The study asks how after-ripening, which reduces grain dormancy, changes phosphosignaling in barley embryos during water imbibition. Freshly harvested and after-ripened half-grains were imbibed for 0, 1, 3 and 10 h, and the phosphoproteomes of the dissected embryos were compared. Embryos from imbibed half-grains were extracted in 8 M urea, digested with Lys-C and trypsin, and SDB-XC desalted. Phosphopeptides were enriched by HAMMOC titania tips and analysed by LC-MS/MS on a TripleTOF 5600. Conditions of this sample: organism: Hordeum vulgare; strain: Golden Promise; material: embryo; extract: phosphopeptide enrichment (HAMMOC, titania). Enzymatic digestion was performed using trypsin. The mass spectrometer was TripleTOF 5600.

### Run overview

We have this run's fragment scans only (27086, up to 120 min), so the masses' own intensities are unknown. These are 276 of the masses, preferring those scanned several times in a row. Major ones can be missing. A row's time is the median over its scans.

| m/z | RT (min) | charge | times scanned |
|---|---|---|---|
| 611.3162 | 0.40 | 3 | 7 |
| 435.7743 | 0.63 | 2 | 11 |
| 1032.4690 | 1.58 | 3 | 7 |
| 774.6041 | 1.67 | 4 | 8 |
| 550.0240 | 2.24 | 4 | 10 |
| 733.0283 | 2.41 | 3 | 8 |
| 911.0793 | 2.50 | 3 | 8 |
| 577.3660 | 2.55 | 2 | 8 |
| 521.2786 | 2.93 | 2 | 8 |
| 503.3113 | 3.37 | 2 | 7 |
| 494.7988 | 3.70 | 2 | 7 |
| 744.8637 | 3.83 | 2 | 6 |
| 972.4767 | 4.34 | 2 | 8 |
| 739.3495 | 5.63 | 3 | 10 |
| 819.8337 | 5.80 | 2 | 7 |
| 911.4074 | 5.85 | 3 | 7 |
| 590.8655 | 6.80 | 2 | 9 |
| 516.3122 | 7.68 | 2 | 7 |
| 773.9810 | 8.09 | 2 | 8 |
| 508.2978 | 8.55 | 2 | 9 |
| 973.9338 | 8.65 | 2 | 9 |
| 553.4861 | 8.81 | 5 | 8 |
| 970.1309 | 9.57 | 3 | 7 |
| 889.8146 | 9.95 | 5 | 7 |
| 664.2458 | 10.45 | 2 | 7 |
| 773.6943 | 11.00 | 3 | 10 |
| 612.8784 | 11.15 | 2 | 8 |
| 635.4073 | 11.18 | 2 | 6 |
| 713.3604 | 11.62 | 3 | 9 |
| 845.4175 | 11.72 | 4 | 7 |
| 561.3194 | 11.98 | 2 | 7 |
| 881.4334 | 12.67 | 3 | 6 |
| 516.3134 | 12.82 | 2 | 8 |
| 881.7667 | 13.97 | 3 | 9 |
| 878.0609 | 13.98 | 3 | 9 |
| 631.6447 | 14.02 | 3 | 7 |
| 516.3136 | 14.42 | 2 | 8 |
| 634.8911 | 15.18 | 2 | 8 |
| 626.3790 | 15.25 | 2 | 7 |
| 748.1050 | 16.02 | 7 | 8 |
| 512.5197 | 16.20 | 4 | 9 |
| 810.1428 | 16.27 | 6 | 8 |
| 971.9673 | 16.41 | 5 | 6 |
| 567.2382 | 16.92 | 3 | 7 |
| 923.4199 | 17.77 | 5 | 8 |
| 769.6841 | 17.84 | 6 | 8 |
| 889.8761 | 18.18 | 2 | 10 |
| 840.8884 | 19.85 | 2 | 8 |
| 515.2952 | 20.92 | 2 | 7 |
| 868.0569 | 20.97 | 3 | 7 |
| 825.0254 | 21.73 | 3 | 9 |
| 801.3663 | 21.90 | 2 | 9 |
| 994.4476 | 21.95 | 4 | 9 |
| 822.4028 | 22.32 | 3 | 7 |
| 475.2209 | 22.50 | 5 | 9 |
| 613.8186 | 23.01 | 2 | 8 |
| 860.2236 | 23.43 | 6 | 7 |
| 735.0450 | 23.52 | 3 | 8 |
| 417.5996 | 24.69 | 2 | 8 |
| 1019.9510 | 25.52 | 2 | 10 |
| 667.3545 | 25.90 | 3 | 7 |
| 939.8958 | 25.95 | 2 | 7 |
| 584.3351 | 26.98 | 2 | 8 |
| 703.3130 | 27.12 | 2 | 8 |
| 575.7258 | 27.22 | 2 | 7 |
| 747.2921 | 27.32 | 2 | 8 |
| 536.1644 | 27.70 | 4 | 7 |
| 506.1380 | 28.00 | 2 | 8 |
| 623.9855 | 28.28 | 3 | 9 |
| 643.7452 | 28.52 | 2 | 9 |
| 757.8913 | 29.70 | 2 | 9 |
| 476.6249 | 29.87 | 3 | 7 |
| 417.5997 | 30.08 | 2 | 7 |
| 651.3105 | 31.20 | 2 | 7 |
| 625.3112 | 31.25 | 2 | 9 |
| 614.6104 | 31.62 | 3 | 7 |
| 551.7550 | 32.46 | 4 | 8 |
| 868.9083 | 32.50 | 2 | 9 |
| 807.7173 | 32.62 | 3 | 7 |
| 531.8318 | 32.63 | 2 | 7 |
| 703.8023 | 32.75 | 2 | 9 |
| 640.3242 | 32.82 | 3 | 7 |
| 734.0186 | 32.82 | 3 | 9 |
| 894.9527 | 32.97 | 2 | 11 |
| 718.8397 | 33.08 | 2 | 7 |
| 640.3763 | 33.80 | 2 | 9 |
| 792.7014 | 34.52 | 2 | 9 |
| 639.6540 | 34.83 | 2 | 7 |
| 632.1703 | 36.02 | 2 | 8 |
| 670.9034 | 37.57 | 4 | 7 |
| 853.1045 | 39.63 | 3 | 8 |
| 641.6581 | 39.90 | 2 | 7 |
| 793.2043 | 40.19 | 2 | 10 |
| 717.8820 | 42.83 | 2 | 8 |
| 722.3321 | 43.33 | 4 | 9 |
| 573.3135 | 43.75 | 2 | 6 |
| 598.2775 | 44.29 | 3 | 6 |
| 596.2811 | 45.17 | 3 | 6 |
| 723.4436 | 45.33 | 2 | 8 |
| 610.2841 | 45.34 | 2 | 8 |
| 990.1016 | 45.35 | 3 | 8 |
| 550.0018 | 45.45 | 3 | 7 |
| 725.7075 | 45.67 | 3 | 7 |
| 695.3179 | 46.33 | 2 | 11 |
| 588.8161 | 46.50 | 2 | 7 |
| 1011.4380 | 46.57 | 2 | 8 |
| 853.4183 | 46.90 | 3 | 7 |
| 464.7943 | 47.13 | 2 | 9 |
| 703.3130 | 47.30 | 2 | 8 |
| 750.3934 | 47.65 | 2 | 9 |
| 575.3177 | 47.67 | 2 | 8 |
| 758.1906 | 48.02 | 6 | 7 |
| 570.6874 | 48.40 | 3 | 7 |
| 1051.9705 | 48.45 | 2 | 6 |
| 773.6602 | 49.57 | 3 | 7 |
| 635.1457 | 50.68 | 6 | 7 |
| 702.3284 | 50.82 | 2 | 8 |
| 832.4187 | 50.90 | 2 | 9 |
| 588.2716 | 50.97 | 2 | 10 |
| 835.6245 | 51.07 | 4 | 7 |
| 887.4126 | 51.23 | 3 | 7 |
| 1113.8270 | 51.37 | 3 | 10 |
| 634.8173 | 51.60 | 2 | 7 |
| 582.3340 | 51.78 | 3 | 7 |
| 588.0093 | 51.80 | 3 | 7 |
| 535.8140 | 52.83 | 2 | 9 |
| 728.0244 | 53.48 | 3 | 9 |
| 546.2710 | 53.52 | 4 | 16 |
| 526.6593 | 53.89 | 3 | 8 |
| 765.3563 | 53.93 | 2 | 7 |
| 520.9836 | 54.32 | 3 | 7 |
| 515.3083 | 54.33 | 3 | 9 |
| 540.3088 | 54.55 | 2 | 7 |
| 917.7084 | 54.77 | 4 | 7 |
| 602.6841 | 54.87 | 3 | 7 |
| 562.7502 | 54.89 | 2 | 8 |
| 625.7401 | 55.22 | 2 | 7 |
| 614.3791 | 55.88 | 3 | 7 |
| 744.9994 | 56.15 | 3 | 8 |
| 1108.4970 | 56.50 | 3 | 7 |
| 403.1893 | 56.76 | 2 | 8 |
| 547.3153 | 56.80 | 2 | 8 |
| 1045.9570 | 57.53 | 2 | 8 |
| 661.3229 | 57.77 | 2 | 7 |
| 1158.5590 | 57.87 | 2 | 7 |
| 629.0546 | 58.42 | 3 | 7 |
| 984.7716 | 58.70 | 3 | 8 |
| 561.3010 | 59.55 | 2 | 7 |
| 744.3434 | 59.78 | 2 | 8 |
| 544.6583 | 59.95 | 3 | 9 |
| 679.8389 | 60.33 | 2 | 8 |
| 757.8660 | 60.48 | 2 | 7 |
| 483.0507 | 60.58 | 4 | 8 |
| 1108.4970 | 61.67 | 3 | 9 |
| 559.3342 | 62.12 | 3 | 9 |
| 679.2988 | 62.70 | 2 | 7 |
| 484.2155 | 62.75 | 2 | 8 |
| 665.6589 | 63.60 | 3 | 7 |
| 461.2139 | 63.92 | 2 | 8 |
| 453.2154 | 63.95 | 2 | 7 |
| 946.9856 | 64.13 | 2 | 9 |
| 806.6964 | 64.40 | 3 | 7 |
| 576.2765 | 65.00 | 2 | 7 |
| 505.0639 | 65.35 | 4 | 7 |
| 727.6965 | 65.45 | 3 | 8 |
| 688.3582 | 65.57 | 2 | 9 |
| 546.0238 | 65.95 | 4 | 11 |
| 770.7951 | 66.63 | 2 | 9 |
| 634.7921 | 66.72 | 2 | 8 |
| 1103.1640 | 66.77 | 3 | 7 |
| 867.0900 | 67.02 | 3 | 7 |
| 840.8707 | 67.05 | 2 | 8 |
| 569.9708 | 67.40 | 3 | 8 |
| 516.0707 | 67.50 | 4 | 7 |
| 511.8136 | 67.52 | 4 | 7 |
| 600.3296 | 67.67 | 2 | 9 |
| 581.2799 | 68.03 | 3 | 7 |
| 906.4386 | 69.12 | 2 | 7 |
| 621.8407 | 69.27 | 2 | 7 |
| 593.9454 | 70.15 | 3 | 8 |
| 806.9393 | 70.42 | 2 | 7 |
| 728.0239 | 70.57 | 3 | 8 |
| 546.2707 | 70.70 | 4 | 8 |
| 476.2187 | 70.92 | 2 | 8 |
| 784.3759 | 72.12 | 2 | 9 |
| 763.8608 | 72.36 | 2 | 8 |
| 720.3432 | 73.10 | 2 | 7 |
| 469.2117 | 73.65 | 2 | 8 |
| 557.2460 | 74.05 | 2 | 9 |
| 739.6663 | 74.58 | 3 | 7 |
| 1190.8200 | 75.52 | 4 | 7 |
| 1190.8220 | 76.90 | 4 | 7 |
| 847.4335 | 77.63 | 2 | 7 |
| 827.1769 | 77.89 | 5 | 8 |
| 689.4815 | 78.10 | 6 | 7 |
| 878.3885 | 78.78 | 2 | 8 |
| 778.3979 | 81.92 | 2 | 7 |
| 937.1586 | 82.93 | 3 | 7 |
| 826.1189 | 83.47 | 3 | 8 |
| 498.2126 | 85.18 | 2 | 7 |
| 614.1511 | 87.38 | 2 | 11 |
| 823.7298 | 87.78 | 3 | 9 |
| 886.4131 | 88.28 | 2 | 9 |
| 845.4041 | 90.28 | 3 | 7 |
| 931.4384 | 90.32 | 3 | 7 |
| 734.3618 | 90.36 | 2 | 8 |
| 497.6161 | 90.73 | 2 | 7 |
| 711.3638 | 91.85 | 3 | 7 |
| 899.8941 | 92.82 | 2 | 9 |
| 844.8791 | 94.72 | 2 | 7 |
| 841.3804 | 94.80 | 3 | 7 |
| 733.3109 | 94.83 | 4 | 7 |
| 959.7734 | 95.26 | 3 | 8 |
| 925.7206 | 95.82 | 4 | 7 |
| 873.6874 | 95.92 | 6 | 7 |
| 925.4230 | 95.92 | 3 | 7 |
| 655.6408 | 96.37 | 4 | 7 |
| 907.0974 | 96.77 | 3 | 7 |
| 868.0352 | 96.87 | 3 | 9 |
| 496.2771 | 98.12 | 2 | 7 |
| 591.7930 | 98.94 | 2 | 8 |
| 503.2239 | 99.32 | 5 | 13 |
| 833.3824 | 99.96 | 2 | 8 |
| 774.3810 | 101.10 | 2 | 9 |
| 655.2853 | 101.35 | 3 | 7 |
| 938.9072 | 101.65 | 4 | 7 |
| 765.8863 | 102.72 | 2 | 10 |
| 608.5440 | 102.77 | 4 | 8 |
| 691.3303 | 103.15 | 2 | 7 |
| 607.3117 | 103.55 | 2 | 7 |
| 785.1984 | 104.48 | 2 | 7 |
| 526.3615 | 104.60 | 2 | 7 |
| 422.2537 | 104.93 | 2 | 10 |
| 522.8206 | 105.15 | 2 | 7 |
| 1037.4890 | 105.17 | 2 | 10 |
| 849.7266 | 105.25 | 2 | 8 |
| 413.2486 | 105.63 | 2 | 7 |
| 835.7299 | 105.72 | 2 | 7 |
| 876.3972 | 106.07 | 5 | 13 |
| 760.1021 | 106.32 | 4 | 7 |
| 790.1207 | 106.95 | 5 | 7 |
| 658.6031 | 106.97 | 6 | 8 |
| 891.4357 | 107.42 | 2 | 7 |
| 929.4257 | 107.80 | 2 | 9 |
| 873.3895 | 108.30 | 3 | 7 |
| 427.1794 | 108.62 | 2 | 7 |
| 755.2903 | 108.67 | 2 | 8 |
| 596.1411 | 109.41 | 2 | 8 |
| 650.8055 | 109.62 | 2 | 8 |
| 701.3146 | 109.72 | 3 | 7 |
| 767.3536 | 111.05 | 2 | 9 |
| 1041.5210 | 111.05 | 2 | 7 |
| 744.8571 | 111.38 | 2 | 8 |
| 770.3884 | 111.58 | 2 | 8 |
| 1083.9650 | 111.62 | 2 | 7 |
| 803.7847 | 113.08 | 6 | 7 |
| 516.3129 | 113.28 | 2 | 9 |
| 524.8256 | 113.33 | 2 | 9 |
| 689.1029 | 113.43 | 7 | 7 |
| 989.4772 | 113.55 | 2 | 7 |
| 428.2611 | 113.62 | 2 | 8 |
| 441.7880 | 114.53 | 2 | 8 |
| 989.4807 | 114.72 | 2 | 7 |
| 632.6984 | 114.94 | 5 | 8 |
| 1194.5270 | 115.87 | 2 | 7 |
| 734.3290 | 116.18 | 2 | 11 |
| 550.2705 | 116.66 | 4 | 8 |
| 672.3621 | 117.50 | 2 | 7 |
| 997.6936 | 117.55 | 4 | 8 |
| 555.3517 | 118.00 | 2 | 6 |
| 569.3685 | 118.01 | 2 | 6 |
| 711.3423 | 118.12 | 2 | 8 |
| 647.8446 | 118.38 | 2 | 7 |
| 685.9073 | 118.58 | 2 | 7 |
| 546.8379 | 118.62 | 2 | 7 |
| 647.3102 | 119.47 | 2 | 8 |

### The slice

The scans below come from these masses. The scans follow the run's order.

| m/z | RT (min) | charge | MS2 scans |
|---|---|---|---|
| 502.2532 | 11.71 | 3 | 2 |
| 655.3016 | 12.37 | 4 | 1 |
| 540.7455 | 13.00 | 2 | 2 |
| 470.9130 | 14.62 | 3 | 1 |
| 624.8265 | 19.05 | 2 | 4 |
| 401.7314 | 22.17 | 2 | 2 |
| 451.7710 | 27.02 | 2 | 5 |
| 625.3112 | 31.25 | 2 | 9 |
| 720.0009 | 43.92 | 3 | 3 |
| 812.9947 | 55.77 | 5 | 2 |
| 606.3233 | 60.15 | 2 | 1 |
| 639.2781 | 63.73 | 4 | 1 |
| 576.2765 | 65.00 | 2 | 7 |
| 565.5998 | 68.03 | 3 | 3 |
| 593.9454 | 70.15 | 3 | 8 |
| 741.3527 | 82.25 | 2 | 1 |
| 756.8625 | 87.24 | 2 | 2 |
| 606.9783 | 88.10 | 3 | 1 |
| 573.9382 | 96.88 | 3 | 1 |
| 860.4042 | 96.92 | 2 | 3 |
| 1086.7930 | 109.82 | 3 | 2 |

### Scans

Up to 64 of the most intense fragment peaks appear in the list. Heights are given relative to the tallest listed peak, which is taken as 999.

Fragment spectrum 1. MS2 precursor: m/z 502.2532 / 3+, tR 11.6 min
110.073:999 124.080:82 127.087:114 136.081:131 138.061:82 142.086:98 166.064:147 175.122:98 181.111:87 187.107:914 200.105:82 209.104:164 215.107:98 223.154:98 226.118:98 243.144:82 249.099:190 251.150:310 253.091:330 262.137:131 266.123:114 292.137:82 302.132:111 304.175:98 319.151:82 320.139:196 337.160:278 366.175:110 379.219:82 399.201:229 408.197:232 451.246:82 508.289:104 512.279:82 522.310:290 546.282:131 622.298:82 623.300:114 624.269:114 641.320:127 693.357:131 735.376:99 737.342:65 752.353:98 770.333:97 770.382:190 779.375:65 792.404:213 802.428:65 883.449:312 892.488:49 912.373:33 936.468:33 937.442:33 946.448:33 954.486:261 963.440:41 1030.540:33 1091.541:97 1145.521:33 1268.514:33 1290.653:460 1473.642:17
Interpretation: DVAQHAIEELHDK
Probability correct: 99%
Fragment assignments: Imm-H at 110.073 | a2 at 187.107 | y3(2+) at 200.105 | int(HA) at 209.104 | int(LH-CO) at 223.154 | int(LH) at 251.150 | int(HD) at 253.091 | y2 at 262.137 | int(QH) at 266.123 | int(AQH) at 337.160 | int(LHD) at 366.175 | y3 at 399.201 | int(AQHA) at 408.197 | y4 at 512.279 | y9(2+) at 546.282 | b6 at 622.298 | y5 at 641.320 | b7 at 735.376 | y6-H2O at 752.353 | y6 at 770.382 | y7 at 883.449 | y8-H2O at 936.468 | y8 at 954.486 | y9 at 1091.541 | y11 at 1290.653

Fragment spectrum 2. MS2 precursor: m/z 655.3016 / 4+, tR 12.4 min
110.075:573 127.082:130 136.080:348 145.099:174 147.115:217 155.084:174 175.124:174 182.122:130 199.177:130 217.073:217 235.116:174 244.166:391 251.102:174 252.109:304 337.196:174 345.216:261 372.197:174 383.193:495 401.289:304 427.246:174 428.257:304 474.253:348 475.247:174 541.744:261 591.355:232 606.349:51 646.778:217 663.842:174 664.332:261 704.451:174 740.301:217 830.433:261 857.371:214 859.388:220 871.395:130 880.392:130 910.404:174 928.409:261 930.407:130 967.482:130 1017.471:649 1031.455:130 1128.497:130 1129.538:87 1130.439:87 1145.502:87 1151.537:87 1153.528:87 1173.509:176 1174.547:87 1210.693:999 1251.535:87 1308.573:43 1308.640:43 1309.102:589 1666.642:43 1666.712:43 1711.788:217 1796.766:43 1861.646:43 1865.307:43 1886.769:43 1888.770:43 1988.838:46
Interpretation: HPRT(+79.97)PTSAPGIDYQSADSEHLMK
Probability correct: 80%
Fragment assignments: y1 at 147.115 | b2 at 235.116 | int(PGID) at 383.193 | b4-H3PO4 at 474.253 | b10(2+) at 541.744 | b8-H3PO4 at 830.433 | b7 at 857.371 | y7 at 859.388 | b16-H2O(2+) at 871.395 | b16(2+) at 880.392 | b8-H2O at 910.404 | b8 at 928.409 | y9 at 1017.471 | y10-NH3 at 1128.497 | y11 at 1308.573

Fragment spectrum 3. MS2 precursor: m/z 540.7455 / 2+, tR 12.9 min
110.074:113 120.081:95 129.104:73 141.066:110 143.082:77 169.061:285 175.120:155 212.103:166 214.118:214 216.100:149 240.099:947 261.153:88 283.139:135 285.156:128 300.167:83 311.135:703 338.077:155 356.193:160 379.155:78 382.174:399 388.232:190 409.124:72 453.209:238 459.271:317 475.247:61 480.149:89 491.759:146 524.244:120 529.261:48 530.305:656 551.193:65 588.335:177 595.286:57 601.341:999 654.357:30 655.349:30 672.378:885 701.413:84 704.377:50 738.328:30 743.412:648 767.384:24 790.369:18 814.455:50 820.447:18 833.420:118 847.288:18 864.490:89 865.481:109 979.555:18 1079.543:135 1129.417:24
Interpretation: (+42.01)-S(+79.97)GAAAAAAAAAR
Probability correct: 99%
Fragment assignments: int(AA) at 143.082 | b2-H3PO4 at 169.061 | y1 at 175.120 | int(AAA) at 214.118 | b3-H3PO4 at 240.099 | int(AAAA) at 285.156 | y3-NH3 at 300.167 | b4-H3PO4 at 311.135 | b3 at 338.077 | b5-H3PO4 at 382.174 | y4 at 388.232 | b6-H3PO4 at 453.209 | y5 at 459.271 | b5 at 480.149 | precursor-H3PO4(2+) at 491.759 | b7-H3PO4 at 524.244 | y6 at 530.305 | b6 at 551.193 | b8-H3PO4 at 595.286 | y7 at 601.341 | y8-NH3 at 655.349 | y8 at 672.378 | y9 at 743.412 | y10 at 814.455

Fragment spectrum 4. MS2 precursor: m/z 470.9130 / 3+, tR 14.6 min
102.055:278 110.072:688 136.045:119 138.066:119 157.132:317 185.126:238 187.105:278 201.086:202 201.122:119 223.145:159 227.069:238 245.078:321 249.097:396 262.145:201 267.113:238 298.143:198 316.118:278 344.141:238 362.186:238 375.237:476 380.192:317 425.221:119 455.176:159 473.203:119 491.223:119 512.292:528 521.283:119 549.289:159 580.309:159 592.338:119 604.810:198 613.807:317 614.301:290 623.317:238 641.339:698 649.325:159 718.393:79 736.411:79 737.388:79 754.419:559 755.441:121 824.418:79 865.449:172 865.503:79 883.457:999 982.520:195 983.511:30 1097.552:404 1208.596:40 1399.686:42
Interpretation: LAEDVELEHISR
Probability correct: 99%
Fragment assignments: Imm-E at 102.055 | Imm-H at 110.072 | a2 at 157.132 | b2 at 185.126 | int(AE) at 201.086 | int(IS) at 201.122 | int(ED) at 245.078 | y3 at 375.237 | int(LEH) at 380.192 | y4 at 512.292 | y9(2+) at 549.289 | y10-H2O(2+) at 604.810 | y10(2+) at 613.807 | y5-H2O at 623.317 | y5 at 641.339 | y11(2+) at 649.325 | y6-H2O at 736.411 | y6-NH3 at 737.388 | y6 at 754.419 | y7-H2O at 865.449 | y7 at 883.457 | y8 at 982.520 | y9 at 1097.552 | y10-H2O at 1208.596

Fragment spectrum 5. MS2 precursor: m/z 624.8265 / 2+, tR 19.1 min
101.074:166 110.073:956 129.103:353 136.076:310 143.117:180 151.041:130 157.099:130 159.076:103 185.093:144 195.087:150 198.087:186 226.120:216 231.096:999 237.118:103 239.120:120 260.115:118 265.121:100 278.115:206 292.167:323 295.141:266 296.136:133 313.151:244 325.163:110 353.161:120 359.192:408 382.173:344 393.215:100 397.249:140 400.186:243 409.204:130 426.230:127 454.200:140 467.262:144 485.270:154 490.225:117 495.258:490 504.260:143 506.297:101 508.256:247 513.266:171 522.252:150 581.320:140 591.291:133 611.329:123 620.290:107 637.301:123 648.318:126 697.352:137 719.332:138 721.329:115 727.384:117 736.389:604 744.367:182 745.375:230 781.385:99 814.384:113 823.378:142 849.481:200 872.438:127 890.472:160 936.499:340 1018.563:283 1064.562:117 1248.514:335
Interpretation: SPQSIITYKPD
Probability correct: 99%
Fragment assignments: Imm-Y at 136.076 | a2 at 157.099 | b2 at 185.093 | int(PQ) at 226.120 | y2 at 231.096 | int(TY) at 265.121 | int(YK) at 292.167 | b3-H2O at 295.141 | b3 at 313.151 | y3 at 359.192 | b4-H2O at 382.173 | int(TYK) at 393.215 | b4 at 400.186 | a5 at 485.270 | b5-H2O at 495.258 | int(ITYK) at 506.297 | b5 at 513.266 | y4 at 522.252 | y10(2+) at 581.320 | b7 at 727.384 | y6 at 736.389 | y7 at 849.481 | b8-H2O at 872.438 | b8 at 890.472 | y8 at 936.499 | b9 at 1018.563 | y9 at 1064.562

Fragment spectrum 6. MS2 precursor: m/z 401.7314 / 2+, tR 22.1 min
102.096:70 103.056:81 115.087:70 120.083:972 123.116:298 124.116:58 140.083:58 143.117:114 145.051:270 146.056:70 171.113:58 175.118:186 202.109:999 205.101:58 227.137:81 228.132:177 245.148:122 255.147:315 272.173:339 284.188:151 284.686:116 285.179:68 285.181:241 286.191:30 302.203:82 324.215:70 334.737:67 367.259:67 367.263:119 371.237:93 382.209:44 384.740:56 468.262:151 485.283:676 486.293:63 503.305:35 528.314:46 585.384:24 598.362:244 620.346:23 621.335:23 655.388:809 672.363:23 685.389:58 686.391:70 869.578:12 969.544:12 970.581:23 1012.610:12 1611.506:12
Interpretation: FGINVPR
Probability correct: 99%
Fragment assignments: Imm-F at 120.083 | int(GI-CO) at 143.117 | int(GI) at 171.113 | y1 at 175.118 | b2 at 205.101 | int(IN) at 228.132 | y2-NH3 at 255.147 | y2 at 272.173 | y3 at 371.237 | y4-NH3 at 468.262 | y4 at 485.283 | y5 at 598.362 | y6 at 655.388

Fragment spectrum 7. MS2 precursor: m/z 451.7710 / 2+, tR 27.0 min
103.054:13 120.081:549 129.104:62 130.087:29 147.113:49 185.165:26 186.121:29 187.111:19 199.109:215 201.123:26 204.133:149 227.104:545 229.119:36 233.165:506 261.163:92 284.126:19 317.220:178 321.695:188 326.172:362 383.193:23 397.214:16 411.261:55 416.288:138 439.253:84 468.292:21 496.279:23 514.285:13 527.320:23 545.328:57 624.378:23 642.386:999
Interpretation: FIPEVIGK
Probability correct: 99%
Fragment assignments: Imm-F at 120.081 | y1-H2O at 129.104 | y1-NH3 at 130.087 | y1 at 147.113 | y2-NH3 at 187.111 | int(PE-CO) at 199.109 | int(EV-CO) at 201.123 | y2 at 204.133 | int(PE) at 227.104 | int(EV) at 229.119 | a2 at 233.165 | b2 at 261.163 | y3 at 317.220 | y6(2+) at 321.695 | int(PEV) at 326.172 | y4 at 416.288 | int(IPEV) at 439.253 | int(PEVIG) at 496.279 | y5-H2O at 527.320 | y5 at 545.328 | y6-H2O at 624.378 | y6 at 642.386

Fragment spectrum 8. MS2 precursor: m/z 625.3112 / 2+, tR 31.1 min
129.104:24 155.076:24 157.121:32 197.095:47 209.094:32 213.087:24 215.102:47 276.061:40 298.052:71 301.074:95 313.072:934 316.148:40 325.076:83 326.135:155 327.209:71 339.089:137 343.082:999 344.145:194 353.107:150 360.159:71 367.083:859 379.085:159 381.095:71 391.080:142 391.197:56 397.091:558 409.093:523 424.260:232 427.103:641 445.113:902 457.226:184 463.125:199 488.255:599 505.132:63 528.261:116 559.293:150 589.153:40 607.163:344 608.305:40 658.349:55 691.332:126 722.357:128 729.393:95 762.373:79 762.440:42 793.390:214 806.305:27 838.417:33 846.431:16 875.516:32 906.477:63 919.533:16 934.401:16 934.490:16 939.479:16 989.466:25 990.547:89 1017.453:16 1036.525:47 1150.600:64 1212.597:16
Interpretation: (+42.01)-ATELAYAPPM(+15.99)K
Probability correct: 99%
Fragment assignments: y1-H2O at 129.104 | b2-H2O at 197.095 | b2 at 215.102 | a3 at 316.148 | b3-H2O at 326.135 | b3 at 344.145 | y3 at 391.197 | b4 at 457.226 | y4 at 488.255 | b5 at 528.261 | y5 at 559.293 | b6 at 691.332 | y6 at 722.357 | y7-CH4SO at 729.393 | b7 at 762.373 | y7 at 793.390 | y8 at 906.477

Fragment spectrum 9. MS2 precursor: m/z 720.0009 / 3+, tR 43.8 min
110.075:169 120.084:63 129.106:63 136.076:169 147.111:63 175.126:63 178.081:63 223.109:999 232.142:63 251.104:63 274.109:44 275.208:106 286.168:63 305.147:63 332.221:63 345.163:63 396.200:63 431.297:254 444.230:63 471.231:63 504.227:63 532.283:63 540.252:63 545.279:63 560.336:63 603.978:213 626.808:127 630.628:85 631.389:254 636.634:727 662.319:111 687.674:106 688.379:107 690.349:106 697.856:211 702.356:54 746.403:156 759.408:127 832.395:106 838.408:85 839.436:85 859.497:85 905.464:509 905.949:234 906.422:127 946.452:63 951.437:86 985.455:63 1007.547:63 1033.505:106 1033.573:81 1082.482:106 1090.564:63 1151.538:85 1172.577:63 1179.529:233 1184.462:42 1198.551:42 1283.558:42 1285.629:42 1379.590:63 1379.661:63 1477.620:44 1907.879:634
Interpretation: SYPFGRYS(+79.97)SSSLDAEVGKK
Probability correct: 35%
Other candidates: SYPFGRYSS(+79.97)SSLDAEVGKK - 25%; SYPFGRYSSS(+79.97)SLDAEVGKK - 20%; SYPFGRYSSSS(+79.97)LDAEVGKK - 15%
Fragment assignments for the first candidate: Imm-F at 120.084 | Imm-Y at 136.076 | y1 at 147.111 | a2 at 223.109 | b2 at 251.104 | y2 at 275.208 | y4 at 431.297 | y5 at 560.336 | y6 at 631.389 | y17(3+) at 636.634 | b6-H2O at 690.349 | y7 at 746.403 | y15(2+) at 832.395 | y8 at 859.497 | y17-H3PO4(2+) at 905.464 | y10 at 1033.573 | y17 at 1907.879

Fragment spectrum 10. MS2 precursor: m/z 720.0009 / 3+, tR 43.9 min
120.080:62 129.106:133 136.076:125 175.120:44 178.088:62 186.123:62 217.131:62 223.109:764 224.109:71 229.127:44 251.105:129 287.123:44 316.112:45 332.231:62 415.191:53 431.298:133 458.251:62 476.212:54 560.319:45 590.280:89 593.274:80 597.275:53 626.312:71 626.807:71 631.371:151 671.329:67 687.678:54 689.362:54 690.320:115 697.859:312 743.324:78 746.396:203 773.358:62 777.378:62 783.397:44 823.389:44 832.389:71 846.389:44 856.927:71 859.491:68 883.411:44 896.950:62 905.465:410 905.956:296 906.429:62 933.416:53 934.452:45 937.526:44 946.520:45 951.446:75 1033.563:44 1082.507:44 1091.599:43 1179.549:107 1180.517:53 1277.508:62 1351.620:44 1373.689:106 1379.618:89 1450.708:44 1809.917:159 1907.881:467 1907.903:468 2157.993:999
Interpretation: SYPFGRYS(+79.97)SSSLDAEVGKK
Probability correct: 55%
Other candidates: SYPFGRYSS(+79.97)SSLDAEVGKK - 35%; SYPFGRYSSS(+79.97)SLDAEVGKK - 5%
Fragment assignments for the first candidate: Imm-F at 120.080 | Imm-Y at 136.076 | a2 at 223.109 | b2 at 251.105 | int(DAE) at 316.112 | y3 at 332.231 | y4 at 431.298 | int(PFGR) at 458.251 | y6 at 631.371 | y7 at 746.396 | y15-H3PO4(2+) at 783.397 | y15-H2O(2+) at 823.389 | y15(2+) at 832.389 | y16-H3PO4(2+) at 856.927 | y8 at 859.491 | y17-H3PO4(2+) at 905.465 | y9 at 946.520 | y10 at 1033.563 | y17-H3PO4 at 1809.917 | y17 at 1907.881 | precursor at 2157.993

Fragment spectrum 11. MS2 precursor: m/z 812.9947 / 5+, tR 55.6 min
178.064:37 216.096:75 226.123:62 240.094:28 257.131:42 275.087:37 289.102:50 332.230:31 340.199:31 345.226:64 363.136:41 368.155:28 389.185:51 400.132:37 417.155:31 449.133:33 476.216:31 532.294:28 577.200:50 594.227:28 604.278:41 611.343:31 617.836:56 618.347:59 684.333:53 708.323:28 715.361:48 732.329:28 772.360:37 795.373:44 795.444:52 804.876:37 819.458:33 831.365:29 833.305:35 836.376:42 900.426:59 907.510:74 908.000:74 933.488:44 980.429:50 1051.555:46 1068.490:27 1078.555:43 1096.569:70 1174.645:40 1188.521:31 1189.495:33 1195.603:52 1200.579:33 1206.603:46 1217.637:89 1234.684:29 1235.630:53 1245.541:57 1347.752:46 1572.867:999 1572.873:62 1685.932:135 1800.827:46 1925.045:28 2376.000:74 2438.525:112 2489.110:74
Interpretation: SQM(+15.99)LQQSSC(+57.02)HVLQQQC(+57.02)C(+57.02)QQLPQIPEQIRHEAVR
Probability correct: 50%
Other candidates: SQM(+15.99)LQQSSC(+57.02)HVLQQQC(+57.02)C(+57.02)QQLPQIPEQLRHEAVR - 50%
Fragment assignments for the first candidate: b2 at 216.096 | y3 at 345.226 | b3 at 363.136 | int(QM(+15.99)L) at 389.185 | int(QQC(+57.02)) at 417.155 | int(QC(+57.02)C(+57.02)) at 449.133 | b4 at 476.216 | b5 at 604.278 | y10(2+) at 617.836 | b12(2+) at 708.323 | b6 at 732.329 | b13(2+) at 772.360 | b14(2+) at 836.376 | b15(2+) at 900.426 | y15(2+) at 907.510 | b16(2+) at 980.429 | y17(2+) at 1051.555 | b19(2+) at 1188.521 | y19(2+) at 1195.603 | y10-NH3 at 1217.637 | y10 at 1234.684 | y11 at 1347.752 | y13 at 1572.867 | y14 at 1685.932 | y16-NH3 at 1925.045 | b19 at 2376.000 | b20 at 2489.110

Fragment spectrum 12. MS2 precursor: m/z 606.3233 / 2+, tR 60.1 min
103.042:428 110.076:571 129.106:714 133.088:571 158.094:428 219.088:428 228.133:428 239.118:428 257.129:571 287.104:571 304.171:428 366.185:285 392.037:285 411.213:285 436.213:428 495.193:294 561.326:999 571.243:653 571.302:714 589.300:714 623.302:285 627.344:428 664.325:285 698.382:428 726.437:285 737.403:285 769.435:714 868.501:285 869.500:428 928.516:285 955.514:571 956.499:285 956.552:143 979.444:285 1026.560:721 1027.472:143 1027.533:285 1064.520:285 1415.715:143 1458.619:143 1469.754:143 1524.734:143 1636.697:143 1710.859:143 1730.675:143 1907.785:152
Interpretation: NAASVAAFGYLK
Probability correct: 99%
Fragment assignments: a2 at 158.094 | b3-H2O at 239.118 | b3 at 257.129 | y5 at 627.344 | y6 at 698.382 | y7 at 769.435 | y8 at 868.501 | y9 at 955.514 | y10 at 1026.560

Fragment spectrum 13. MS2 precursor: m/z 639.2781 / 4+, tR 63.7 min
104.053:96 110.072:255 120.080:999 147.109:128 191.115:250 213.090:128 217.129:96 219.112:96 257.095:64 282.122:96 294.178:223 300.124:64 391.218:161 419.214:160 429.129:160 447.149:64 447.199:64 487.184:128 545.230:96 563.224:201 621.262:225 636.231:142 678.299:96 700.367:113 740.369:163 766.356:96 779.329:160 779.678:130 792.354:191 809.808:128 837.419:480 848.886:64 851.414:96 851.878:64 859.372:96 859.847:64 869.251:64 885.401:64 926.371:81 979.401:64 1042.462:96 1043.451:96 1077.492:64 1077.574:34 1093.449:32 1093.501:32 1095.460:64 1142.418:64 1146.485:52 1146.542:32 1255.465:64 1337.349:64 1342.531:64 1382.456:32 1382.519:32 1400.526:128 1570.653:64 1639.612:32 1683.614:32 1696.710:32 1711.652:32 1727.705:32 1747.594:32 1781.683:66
Interpretation: FAEDC(+57.02)DDHDRVEEVPDSFPFK
Probability correct: 90%
Fragment assignments: Imm-H at 110.072 | Imm-F at 120.080 | a2 at 191.115 | b2 at 219.112 | y2 at 294.178 | y7(2+) at 419.214 | y6 at 740.369 | y19(3+) at 779.329 | b13(2+) at 809.808 | y7 at 837.419 | y14(2+) at 851.414 | y18-NH3(2+) at 1095.460 | b11-H2O at 1342.531

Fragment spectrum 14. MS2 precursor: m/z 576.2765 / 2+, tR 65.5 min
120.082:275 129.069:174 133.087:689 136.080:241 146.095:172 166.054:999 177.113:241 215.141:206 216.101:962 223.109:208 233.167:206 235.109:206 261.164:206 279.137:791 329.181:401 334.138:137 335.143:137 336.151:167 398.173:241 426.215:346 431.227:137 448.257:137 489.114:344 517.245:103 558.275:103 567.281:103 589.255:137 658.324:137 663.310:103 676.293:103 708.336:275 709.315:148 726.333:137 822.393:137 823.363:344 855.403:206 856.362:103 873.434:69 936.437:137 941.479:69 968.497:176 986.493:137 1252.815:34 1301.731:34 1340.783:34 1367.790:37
Interpretation: TNIFSYFLM(+15.99)
Probability correct: 99%
Fragment assignments: Imm-F at 120.082 | y1 at 166.054 | b2 at 216.101 | int(FS) at 235.109 | y2 at 279.137 | b3 at 329.181 | precursor-H2O(2+) at 567.281 | y4 at 589.255 | y5 at 676.293 | b6-H2O at 708.336 | b6-NH3 at 709.315 | b6 at 726.333 | y6 at 823.363 | b7-H2O at 855.403 | y7 at 936.437 | b8-H2O at 968.497 | b8 at 986.493

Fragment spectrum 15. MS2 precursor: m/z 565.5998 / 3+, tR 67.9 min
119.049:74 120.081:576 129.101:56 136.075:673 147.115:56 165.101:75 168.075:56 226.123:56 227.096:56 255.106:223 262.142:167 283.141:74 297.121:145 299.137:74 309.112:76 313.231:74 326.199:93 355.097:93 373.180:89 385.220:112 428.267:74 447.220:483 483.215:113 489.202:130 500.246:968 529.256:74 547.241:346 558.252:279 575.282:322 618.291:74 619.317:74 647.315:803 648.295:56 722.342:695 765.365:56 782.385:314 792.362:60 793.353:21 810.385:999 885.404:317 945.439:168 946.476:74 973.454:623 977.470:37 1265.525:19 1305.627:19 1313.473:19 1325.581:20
Interpretation: DRLDFYYFQGQDK
Probability correct: 99%
Fragment assignments: Imm-F at 120.081 | Imm-Y at 136.075 | y1 at 147.115 | b2-NH3 at 255.106 | y2 at 262.142 | b3 at 385.220 | y4 at 447.220 | b4-NH3 at 483.215 | b4 at 500.246 | y5-NH3 at 558.252 | y5 at 575.282 | a5 at 619.317 | b5 at 647.315 | y6 at 722.342 | a6 at 782.385 | b6-H2O at 792.362 | b6-NH3 at 793.353 | b6 at 810.385 | y7 at 885.404 | b7 at 973.454

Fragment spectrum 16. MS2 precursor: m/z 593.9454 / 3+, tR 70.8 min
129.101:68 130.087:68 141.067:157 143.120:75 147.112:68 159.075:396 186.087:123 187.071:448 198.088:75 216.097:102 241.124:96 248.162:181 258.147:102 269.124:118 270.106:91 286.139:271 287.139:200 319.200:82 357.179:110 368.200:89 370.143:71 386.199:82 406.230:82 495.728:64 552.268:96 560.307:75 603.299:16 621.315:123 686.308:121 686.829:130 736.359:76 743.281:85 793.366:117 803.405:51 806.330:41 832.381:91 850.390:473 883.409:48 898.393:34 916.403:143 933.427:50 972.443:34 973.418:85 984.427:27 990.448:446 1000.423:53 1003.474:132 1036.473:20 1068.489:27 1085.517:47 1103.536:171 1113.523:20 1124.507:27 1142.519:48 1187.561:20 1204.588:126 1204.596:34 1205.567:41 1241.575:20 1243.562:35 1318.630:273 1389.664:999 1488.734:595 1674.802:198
Interpretation: DAVANTLGMGGDNTNTTK
Probability correct: 90%
Fragment assignments: y1-H2O at 129.101 | y1-NH3 at 130.087 | y1 at 147.112 | a2 at 159.075 | b2 at 187.071 | y2 at 248.162 | a3 at 258.147 | b3 at 286.139 | b4 at 357.179 | y7 at 793.366 | y8-H2O at 832.381 | y8 at 850.390

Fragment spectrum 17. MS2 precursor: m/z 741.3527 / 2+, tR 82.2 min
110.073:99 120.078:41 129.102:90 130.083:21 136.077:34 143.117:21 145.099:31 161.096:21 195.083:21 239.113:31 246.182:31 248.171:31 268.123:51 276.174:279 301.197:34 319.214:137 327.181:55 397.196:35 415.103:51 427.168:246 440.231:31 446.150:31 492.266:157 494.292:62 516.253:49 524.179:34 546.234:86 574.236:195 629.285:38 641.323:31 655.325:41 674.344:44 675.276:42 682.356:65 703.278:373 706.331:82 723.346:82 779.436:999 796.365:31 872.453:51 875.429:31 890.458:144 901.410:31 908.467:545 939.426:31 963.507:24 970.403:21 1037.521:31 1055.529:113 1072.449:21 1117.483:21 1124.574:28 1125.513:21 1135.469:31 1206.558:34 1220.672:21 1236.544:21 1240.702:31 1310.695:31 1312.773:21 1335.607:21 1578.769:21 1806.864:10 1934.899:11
Interpretation: KFC(+47.98)FEPTSFTVK
Probability correct: 90%
Fragment assignments: Imm-F at 120.078 | y1-H2O at 129.102 | y2 at 246.182 | a2 at 248.171 | b2 at 276.174 | b3 at 427.168 | y4 at 494.292 | b4 at 574.236 | b5 at 703.278 | y7 at 779.436 | y8-H2O at 890.458 | y8 at 908.467 | b8-H2O at 970.403 | y9-H2O at 1037.521 | y9 at 1055.529 | b9-H2O at 1117.483 | b9 at 1135.469 | y10 at 1206.558 | b10 at 1236.544 | b11 at 1335.607

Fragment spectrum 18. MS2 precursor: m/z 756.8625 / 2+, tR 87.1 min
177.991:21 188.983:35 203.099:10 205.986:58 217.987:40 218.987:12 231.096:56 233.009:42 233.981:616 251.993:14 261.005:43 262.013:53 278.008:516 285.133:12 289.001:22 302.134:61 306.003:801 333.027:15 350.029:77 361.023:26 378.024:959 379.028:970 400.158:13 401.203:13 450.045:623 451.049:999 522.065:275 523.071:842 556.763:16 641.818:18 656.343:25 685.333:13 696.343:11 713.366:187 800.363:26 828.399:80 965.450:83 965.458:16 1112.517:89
Interpretation: TEAVFHDGPQQQR
Probability correct: 90%
Fragment assignments: a2 at 203.099 | b2 at 231.096 | b3 at 302.134 | b4 at 401.203 | y9(2+) at 556.763 | y11(2+) at 641.818 | y5 at 656.343 | b6 at 685.333 | y6-NH3 at 696.343 | y6 at 713.366 | b7 at 800.363 | y7 at 828.399 | y8 at 965.458 | y9 at 1112.517

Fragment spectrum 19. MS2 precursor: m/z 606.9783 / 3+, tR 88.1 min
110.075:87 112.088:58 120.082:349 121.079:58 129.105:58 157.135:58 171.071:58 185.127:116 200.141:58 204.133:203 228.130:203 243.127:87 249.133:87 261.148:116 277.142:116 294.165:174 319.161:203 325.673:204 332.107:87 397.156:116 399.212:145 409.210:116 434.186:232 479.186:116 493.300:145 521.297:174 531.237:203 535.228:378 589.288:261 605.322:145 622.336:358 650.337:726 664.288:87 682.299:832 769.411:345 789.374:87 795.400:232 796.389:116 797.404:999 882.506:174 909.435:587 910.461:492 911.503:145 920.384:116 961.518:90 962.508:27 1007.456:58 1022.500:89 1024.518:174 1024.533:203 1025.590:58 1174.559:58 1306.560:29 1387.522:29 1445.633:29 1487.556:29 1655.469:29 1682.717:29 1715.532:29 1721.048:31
Interpretation: RHNLEFINIFTDDGK
Probability correct: 99%
Fragment assignments: Imm-R-NH3 at 112.088 | Imm-F at 120.082 | y2 at 204.133 | b4(2+) at 261.148 | b2-NH3 at 277.142 | b2 at 294.165 | y3 at 319.161 | b5(2+) at 325.673 | int(TDD) at 332.107 | b6(2+) at 399.212 | y4 at 434.186 | a4 at 493.300 | b4 at 521.297 | y5 at 535.228 | b5 at 650.337 | y6-H2O at 664.288 | y6 at 682.299 | a6 at 769.411 | y7 at 795.400 | b6 at 797.404 | y8 at 909.435 | y9 at 1022.500 | b8 at 1024.533

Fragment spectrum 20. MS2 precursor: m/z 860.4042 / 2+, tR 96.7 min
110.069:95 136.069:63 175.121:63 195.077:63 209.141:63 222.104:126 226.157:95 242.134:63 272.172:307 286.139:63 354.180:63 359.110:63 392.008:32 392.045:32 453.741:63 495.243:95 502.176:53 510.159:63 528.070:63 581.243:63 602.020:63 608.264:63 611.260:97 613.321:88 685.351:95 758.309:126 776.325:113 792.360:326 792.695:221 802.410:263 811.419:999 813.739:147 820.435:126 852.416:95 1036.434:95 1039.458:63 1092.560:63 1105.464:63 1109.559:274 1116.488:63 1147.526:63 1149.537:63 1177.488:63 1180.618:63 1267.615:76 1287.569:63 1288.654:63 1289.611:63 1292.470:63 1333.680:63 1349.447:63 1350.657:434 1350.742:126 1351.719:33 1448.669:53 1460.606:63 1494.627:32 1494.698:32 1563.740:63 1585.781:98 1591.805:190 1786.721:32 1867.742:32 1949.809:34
Interpretation: RVEVEAPAAADAST(+79.97)PR
Probability correct: 85%
Fragment assignments: y1 at 175.121 | y2 at 272.172 | b9-NH3(2+) at 453.741 | y5 at 611.260 | b5 at 613.321 | precursor-H3PO4(2+) at 811.419 | y10 at 1036.434 | b11 at 1109.559 | b12 at 1180.618 | b13 at 1267.615 | b14-H3PO4 at 1350.657 | b14 at 1448.669

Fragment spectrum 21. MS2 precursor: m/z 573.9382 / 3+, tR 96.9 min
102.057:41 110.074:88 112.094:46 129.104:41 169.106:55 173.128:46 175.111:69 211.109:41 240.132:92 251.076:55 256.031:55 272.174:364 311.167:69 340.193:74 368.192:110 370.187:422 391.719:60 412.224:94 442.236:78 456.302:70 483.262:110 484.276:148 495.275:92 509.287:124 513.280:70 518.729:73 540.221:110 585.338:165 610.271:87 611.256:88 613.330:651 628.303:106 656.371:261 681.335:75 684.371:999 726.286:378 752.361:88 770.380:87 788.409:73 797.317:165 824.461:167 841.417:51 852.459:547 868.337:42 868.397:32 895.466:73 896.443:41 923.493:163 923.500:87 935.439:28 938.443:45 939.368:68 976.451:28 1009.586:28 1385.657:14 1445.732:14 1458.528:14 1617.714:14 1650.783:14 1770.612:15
Same neutral mass as scan 20, at another charge and at about the same time. Recurring here: scan 20's b5, y2 and y5.
Interpretation: RVEVEAPAAADAST(+79.97)PR
Probability correct: 80%
Other candidates: RVEVEAPAAADAS(+79.97)TPR - 20%
Fragment assignments for the first candidate: y2 at 272.174 | b3-NH3 at 368.192 | y4-H3PO4 at 442.236 | y5-H3PO4 at 513.280 | y10(2+) at 518.729 | y4 at 540.221 | a5 at 585.338 | y5 at 611.256 | b5 at 613.330 | y6-H3PO4 at 628.303 | a6 at 656.371 | b6 at 684.371 | y6 at 726.286 | y8-H3PO4 at 770.380 | y7 at 797.317 | a8 at 824.461 | y9-H3PO4 at 841.417 | b8 at 852.459 | b9 at 923.493

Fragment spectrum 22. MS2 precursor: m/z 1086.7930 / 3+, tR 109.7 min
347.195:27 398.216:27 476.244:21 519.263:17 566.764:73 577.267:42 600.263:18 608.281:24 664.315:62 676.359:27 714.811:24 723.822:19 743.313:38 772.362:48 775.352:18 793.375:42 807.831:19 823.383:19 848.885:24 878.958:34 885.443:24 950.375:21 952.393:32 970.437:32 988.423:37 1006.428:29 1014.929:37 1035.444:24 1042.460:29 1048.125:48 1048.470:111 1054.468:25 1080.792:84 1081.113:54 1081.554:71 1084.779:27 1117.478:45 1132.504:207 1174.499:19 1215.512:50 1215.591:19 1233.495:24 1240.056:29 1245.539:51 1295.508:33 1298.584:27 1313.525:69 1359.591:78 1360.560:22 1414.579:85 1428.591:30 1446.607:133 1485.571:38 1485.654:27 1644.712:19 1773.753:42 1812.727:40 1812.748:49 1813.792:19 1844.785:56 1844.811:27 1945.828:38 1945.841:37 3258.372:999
Interpretation: FLHASTDSEEGANSPTEATT(+79.97)PNQESTEEAK
Probability correct: 99%
Fragment assignments: y3 at 347.195 | b3 at 398.216 | y4 at 476.244 | y10(2+) at 566.764 | y11-H3PO4(2+) at 608.281 | y6 at 664.315 | b14-H2O(2+) at 714.811 | b14(2+) at 723.822 | y13(2+) at 743.313 | b7 at 772.362 | y7-H2O at 775.352 | y14(2+) at 807.831 | b9-H2O at 970.437 | b9 at 988.423 | b20-H3PO4(2+) at 1014.929 | y9 at 1035.444 | precursor-H2O(3+) at 1080.792 | precursor-NH3(3+) at 1081.113 | b10 at 1117.478 | y10 at 1132.504 | b11 at 1174.499 | b23(2+) at 1233.495 | b12 at 1245.539 | y11-H2O at 1295.508 | y11 at 1313.525 | b13 at 1359.591 | y12 at 1414.579 | b14-H2O at 1428.591 | b14 at 1446.607 | b16 at 1644.712 | b17 at 1773.753 | y16 at 1812.748 | b18 at 1844.785 | b19 at 1945.841 | precursor at 3258.372

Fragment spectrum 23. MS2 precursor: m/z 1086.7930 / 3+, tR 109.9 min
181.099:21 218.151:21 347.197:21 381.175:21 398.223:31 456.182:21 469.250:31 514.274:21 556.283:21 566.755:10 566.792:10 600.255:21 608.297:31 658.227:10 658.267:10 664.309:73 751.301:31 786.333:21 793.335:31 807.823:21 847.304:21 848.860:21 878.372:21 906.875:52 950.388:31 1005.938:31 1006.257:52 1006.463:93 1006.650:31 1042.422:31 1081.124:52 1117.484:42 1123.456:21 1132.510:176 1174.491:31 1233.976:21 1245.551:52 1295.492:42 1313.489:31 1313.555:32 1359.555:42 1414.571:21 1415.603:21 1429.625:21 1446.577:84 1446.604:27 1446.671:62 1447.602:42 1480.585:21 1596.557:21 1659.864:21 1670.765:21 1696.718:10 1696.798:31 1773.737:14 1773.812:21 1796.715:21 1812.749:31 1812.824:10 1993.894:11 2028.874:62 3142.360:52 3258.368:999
Same precursor as scan 22 and at about the same time. The peaks in common include scan 22's b17, y3, y6, y10, y10(2+), y12, y14(2+) and y16.
Interpretation: FLHASTDSEEGANSPTEATT(+79.97)PNQESTEEAK
Probability correct: 70%
Other candidates: FLHASTDSEEGANSPTEAT(+79.97)TPNQESTEEAK - 25%
Fragment assignments for the first candidate: y2 at 218.151 | y3 at 347.197 | b3 at 398.223 | b4 at 469.250 | b5 at 556.283 | y10(2+) at 566.755 | y6 at 664.309 | y14(2+) at 807.823 | b17-H2O(2+) at 878.372 | y16(2+) at 906.875 | y17(2+) at 950.388 | precursor-NH3(3+) at 1081.124 | b10 at 1117.484 | y10 at 1132.510 | b11 at 1174.491 | b12 at 1245.551 | y11-H2O at 1295.492 | b13 at 1359.555 | y12 at 1414.571 | b14 at 1446.604 | b27-H2O(2+) at 1447.602 | b17 at 1773.737 | y16 at 1812.749 | b20-H3PO4 at 2028.874

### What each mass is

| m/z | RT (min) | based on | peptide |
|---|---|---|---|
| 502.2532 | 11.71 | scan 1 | DVAQHAIEELHDK |
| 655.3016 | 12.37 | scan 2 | HPRT(+79.97)PTSAPGIDYQSADSEHLMK (uncertain) |
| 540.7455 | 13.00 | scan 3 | (+42.01)-S(+79.97)GAAAAAAAAAR |
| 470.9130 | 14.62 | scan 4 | LAEDVELEHISR |
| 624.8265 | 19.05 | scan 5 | SPQSIITYKPD |
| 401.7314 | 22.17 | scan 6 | FGINVPR |
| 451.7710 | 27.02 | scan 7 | FIPEVIGK |
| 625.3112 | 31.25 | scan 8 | (+42.01)-ATELAYAPPM(+15.99)K |
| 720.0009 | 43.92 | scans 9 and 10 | SYPFGRYS(+79.97)SSSLDAEVGKK (site uncertain) |
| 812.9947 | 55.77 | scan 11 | SQM(+15.99)LQQSSC(+57.02)HVLQQQC(+57.02)C(+57.02)QQLPQIPEQIRHEAVR (I or L uncertain) |
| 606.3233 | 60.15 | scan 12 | NAASVAAFGYLK |
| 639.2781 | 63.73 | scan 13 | FAEDC(+57.02)DDHDRVEEVPDSFPFK |
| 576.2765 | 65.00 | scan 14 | TNIFSYFLM(+15.99) |
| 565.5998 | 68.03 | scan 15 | DRLDFYYFQGQDK |
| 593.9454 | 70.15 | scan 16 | DAVANTLGMGGDNTNTTK |
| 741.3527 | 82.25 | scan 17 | KFC(+47.98)FEPTSFTVK |
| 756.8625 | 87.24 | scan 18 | TEAVFHDGPQQQR |
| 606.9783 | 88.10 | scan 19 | RHNLEFINIFTDDGK |
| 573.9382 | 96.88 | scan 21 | RVEVEAPAAADAST(+79.97)PR (site uncertain) |
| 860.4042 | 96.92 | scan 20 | RVEVEAPAAADAST(+79.97)PR |
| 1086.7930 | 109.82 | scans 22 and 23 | FLHASTDSEEGANSPTEATT(+79.97)PNQESTEEAK |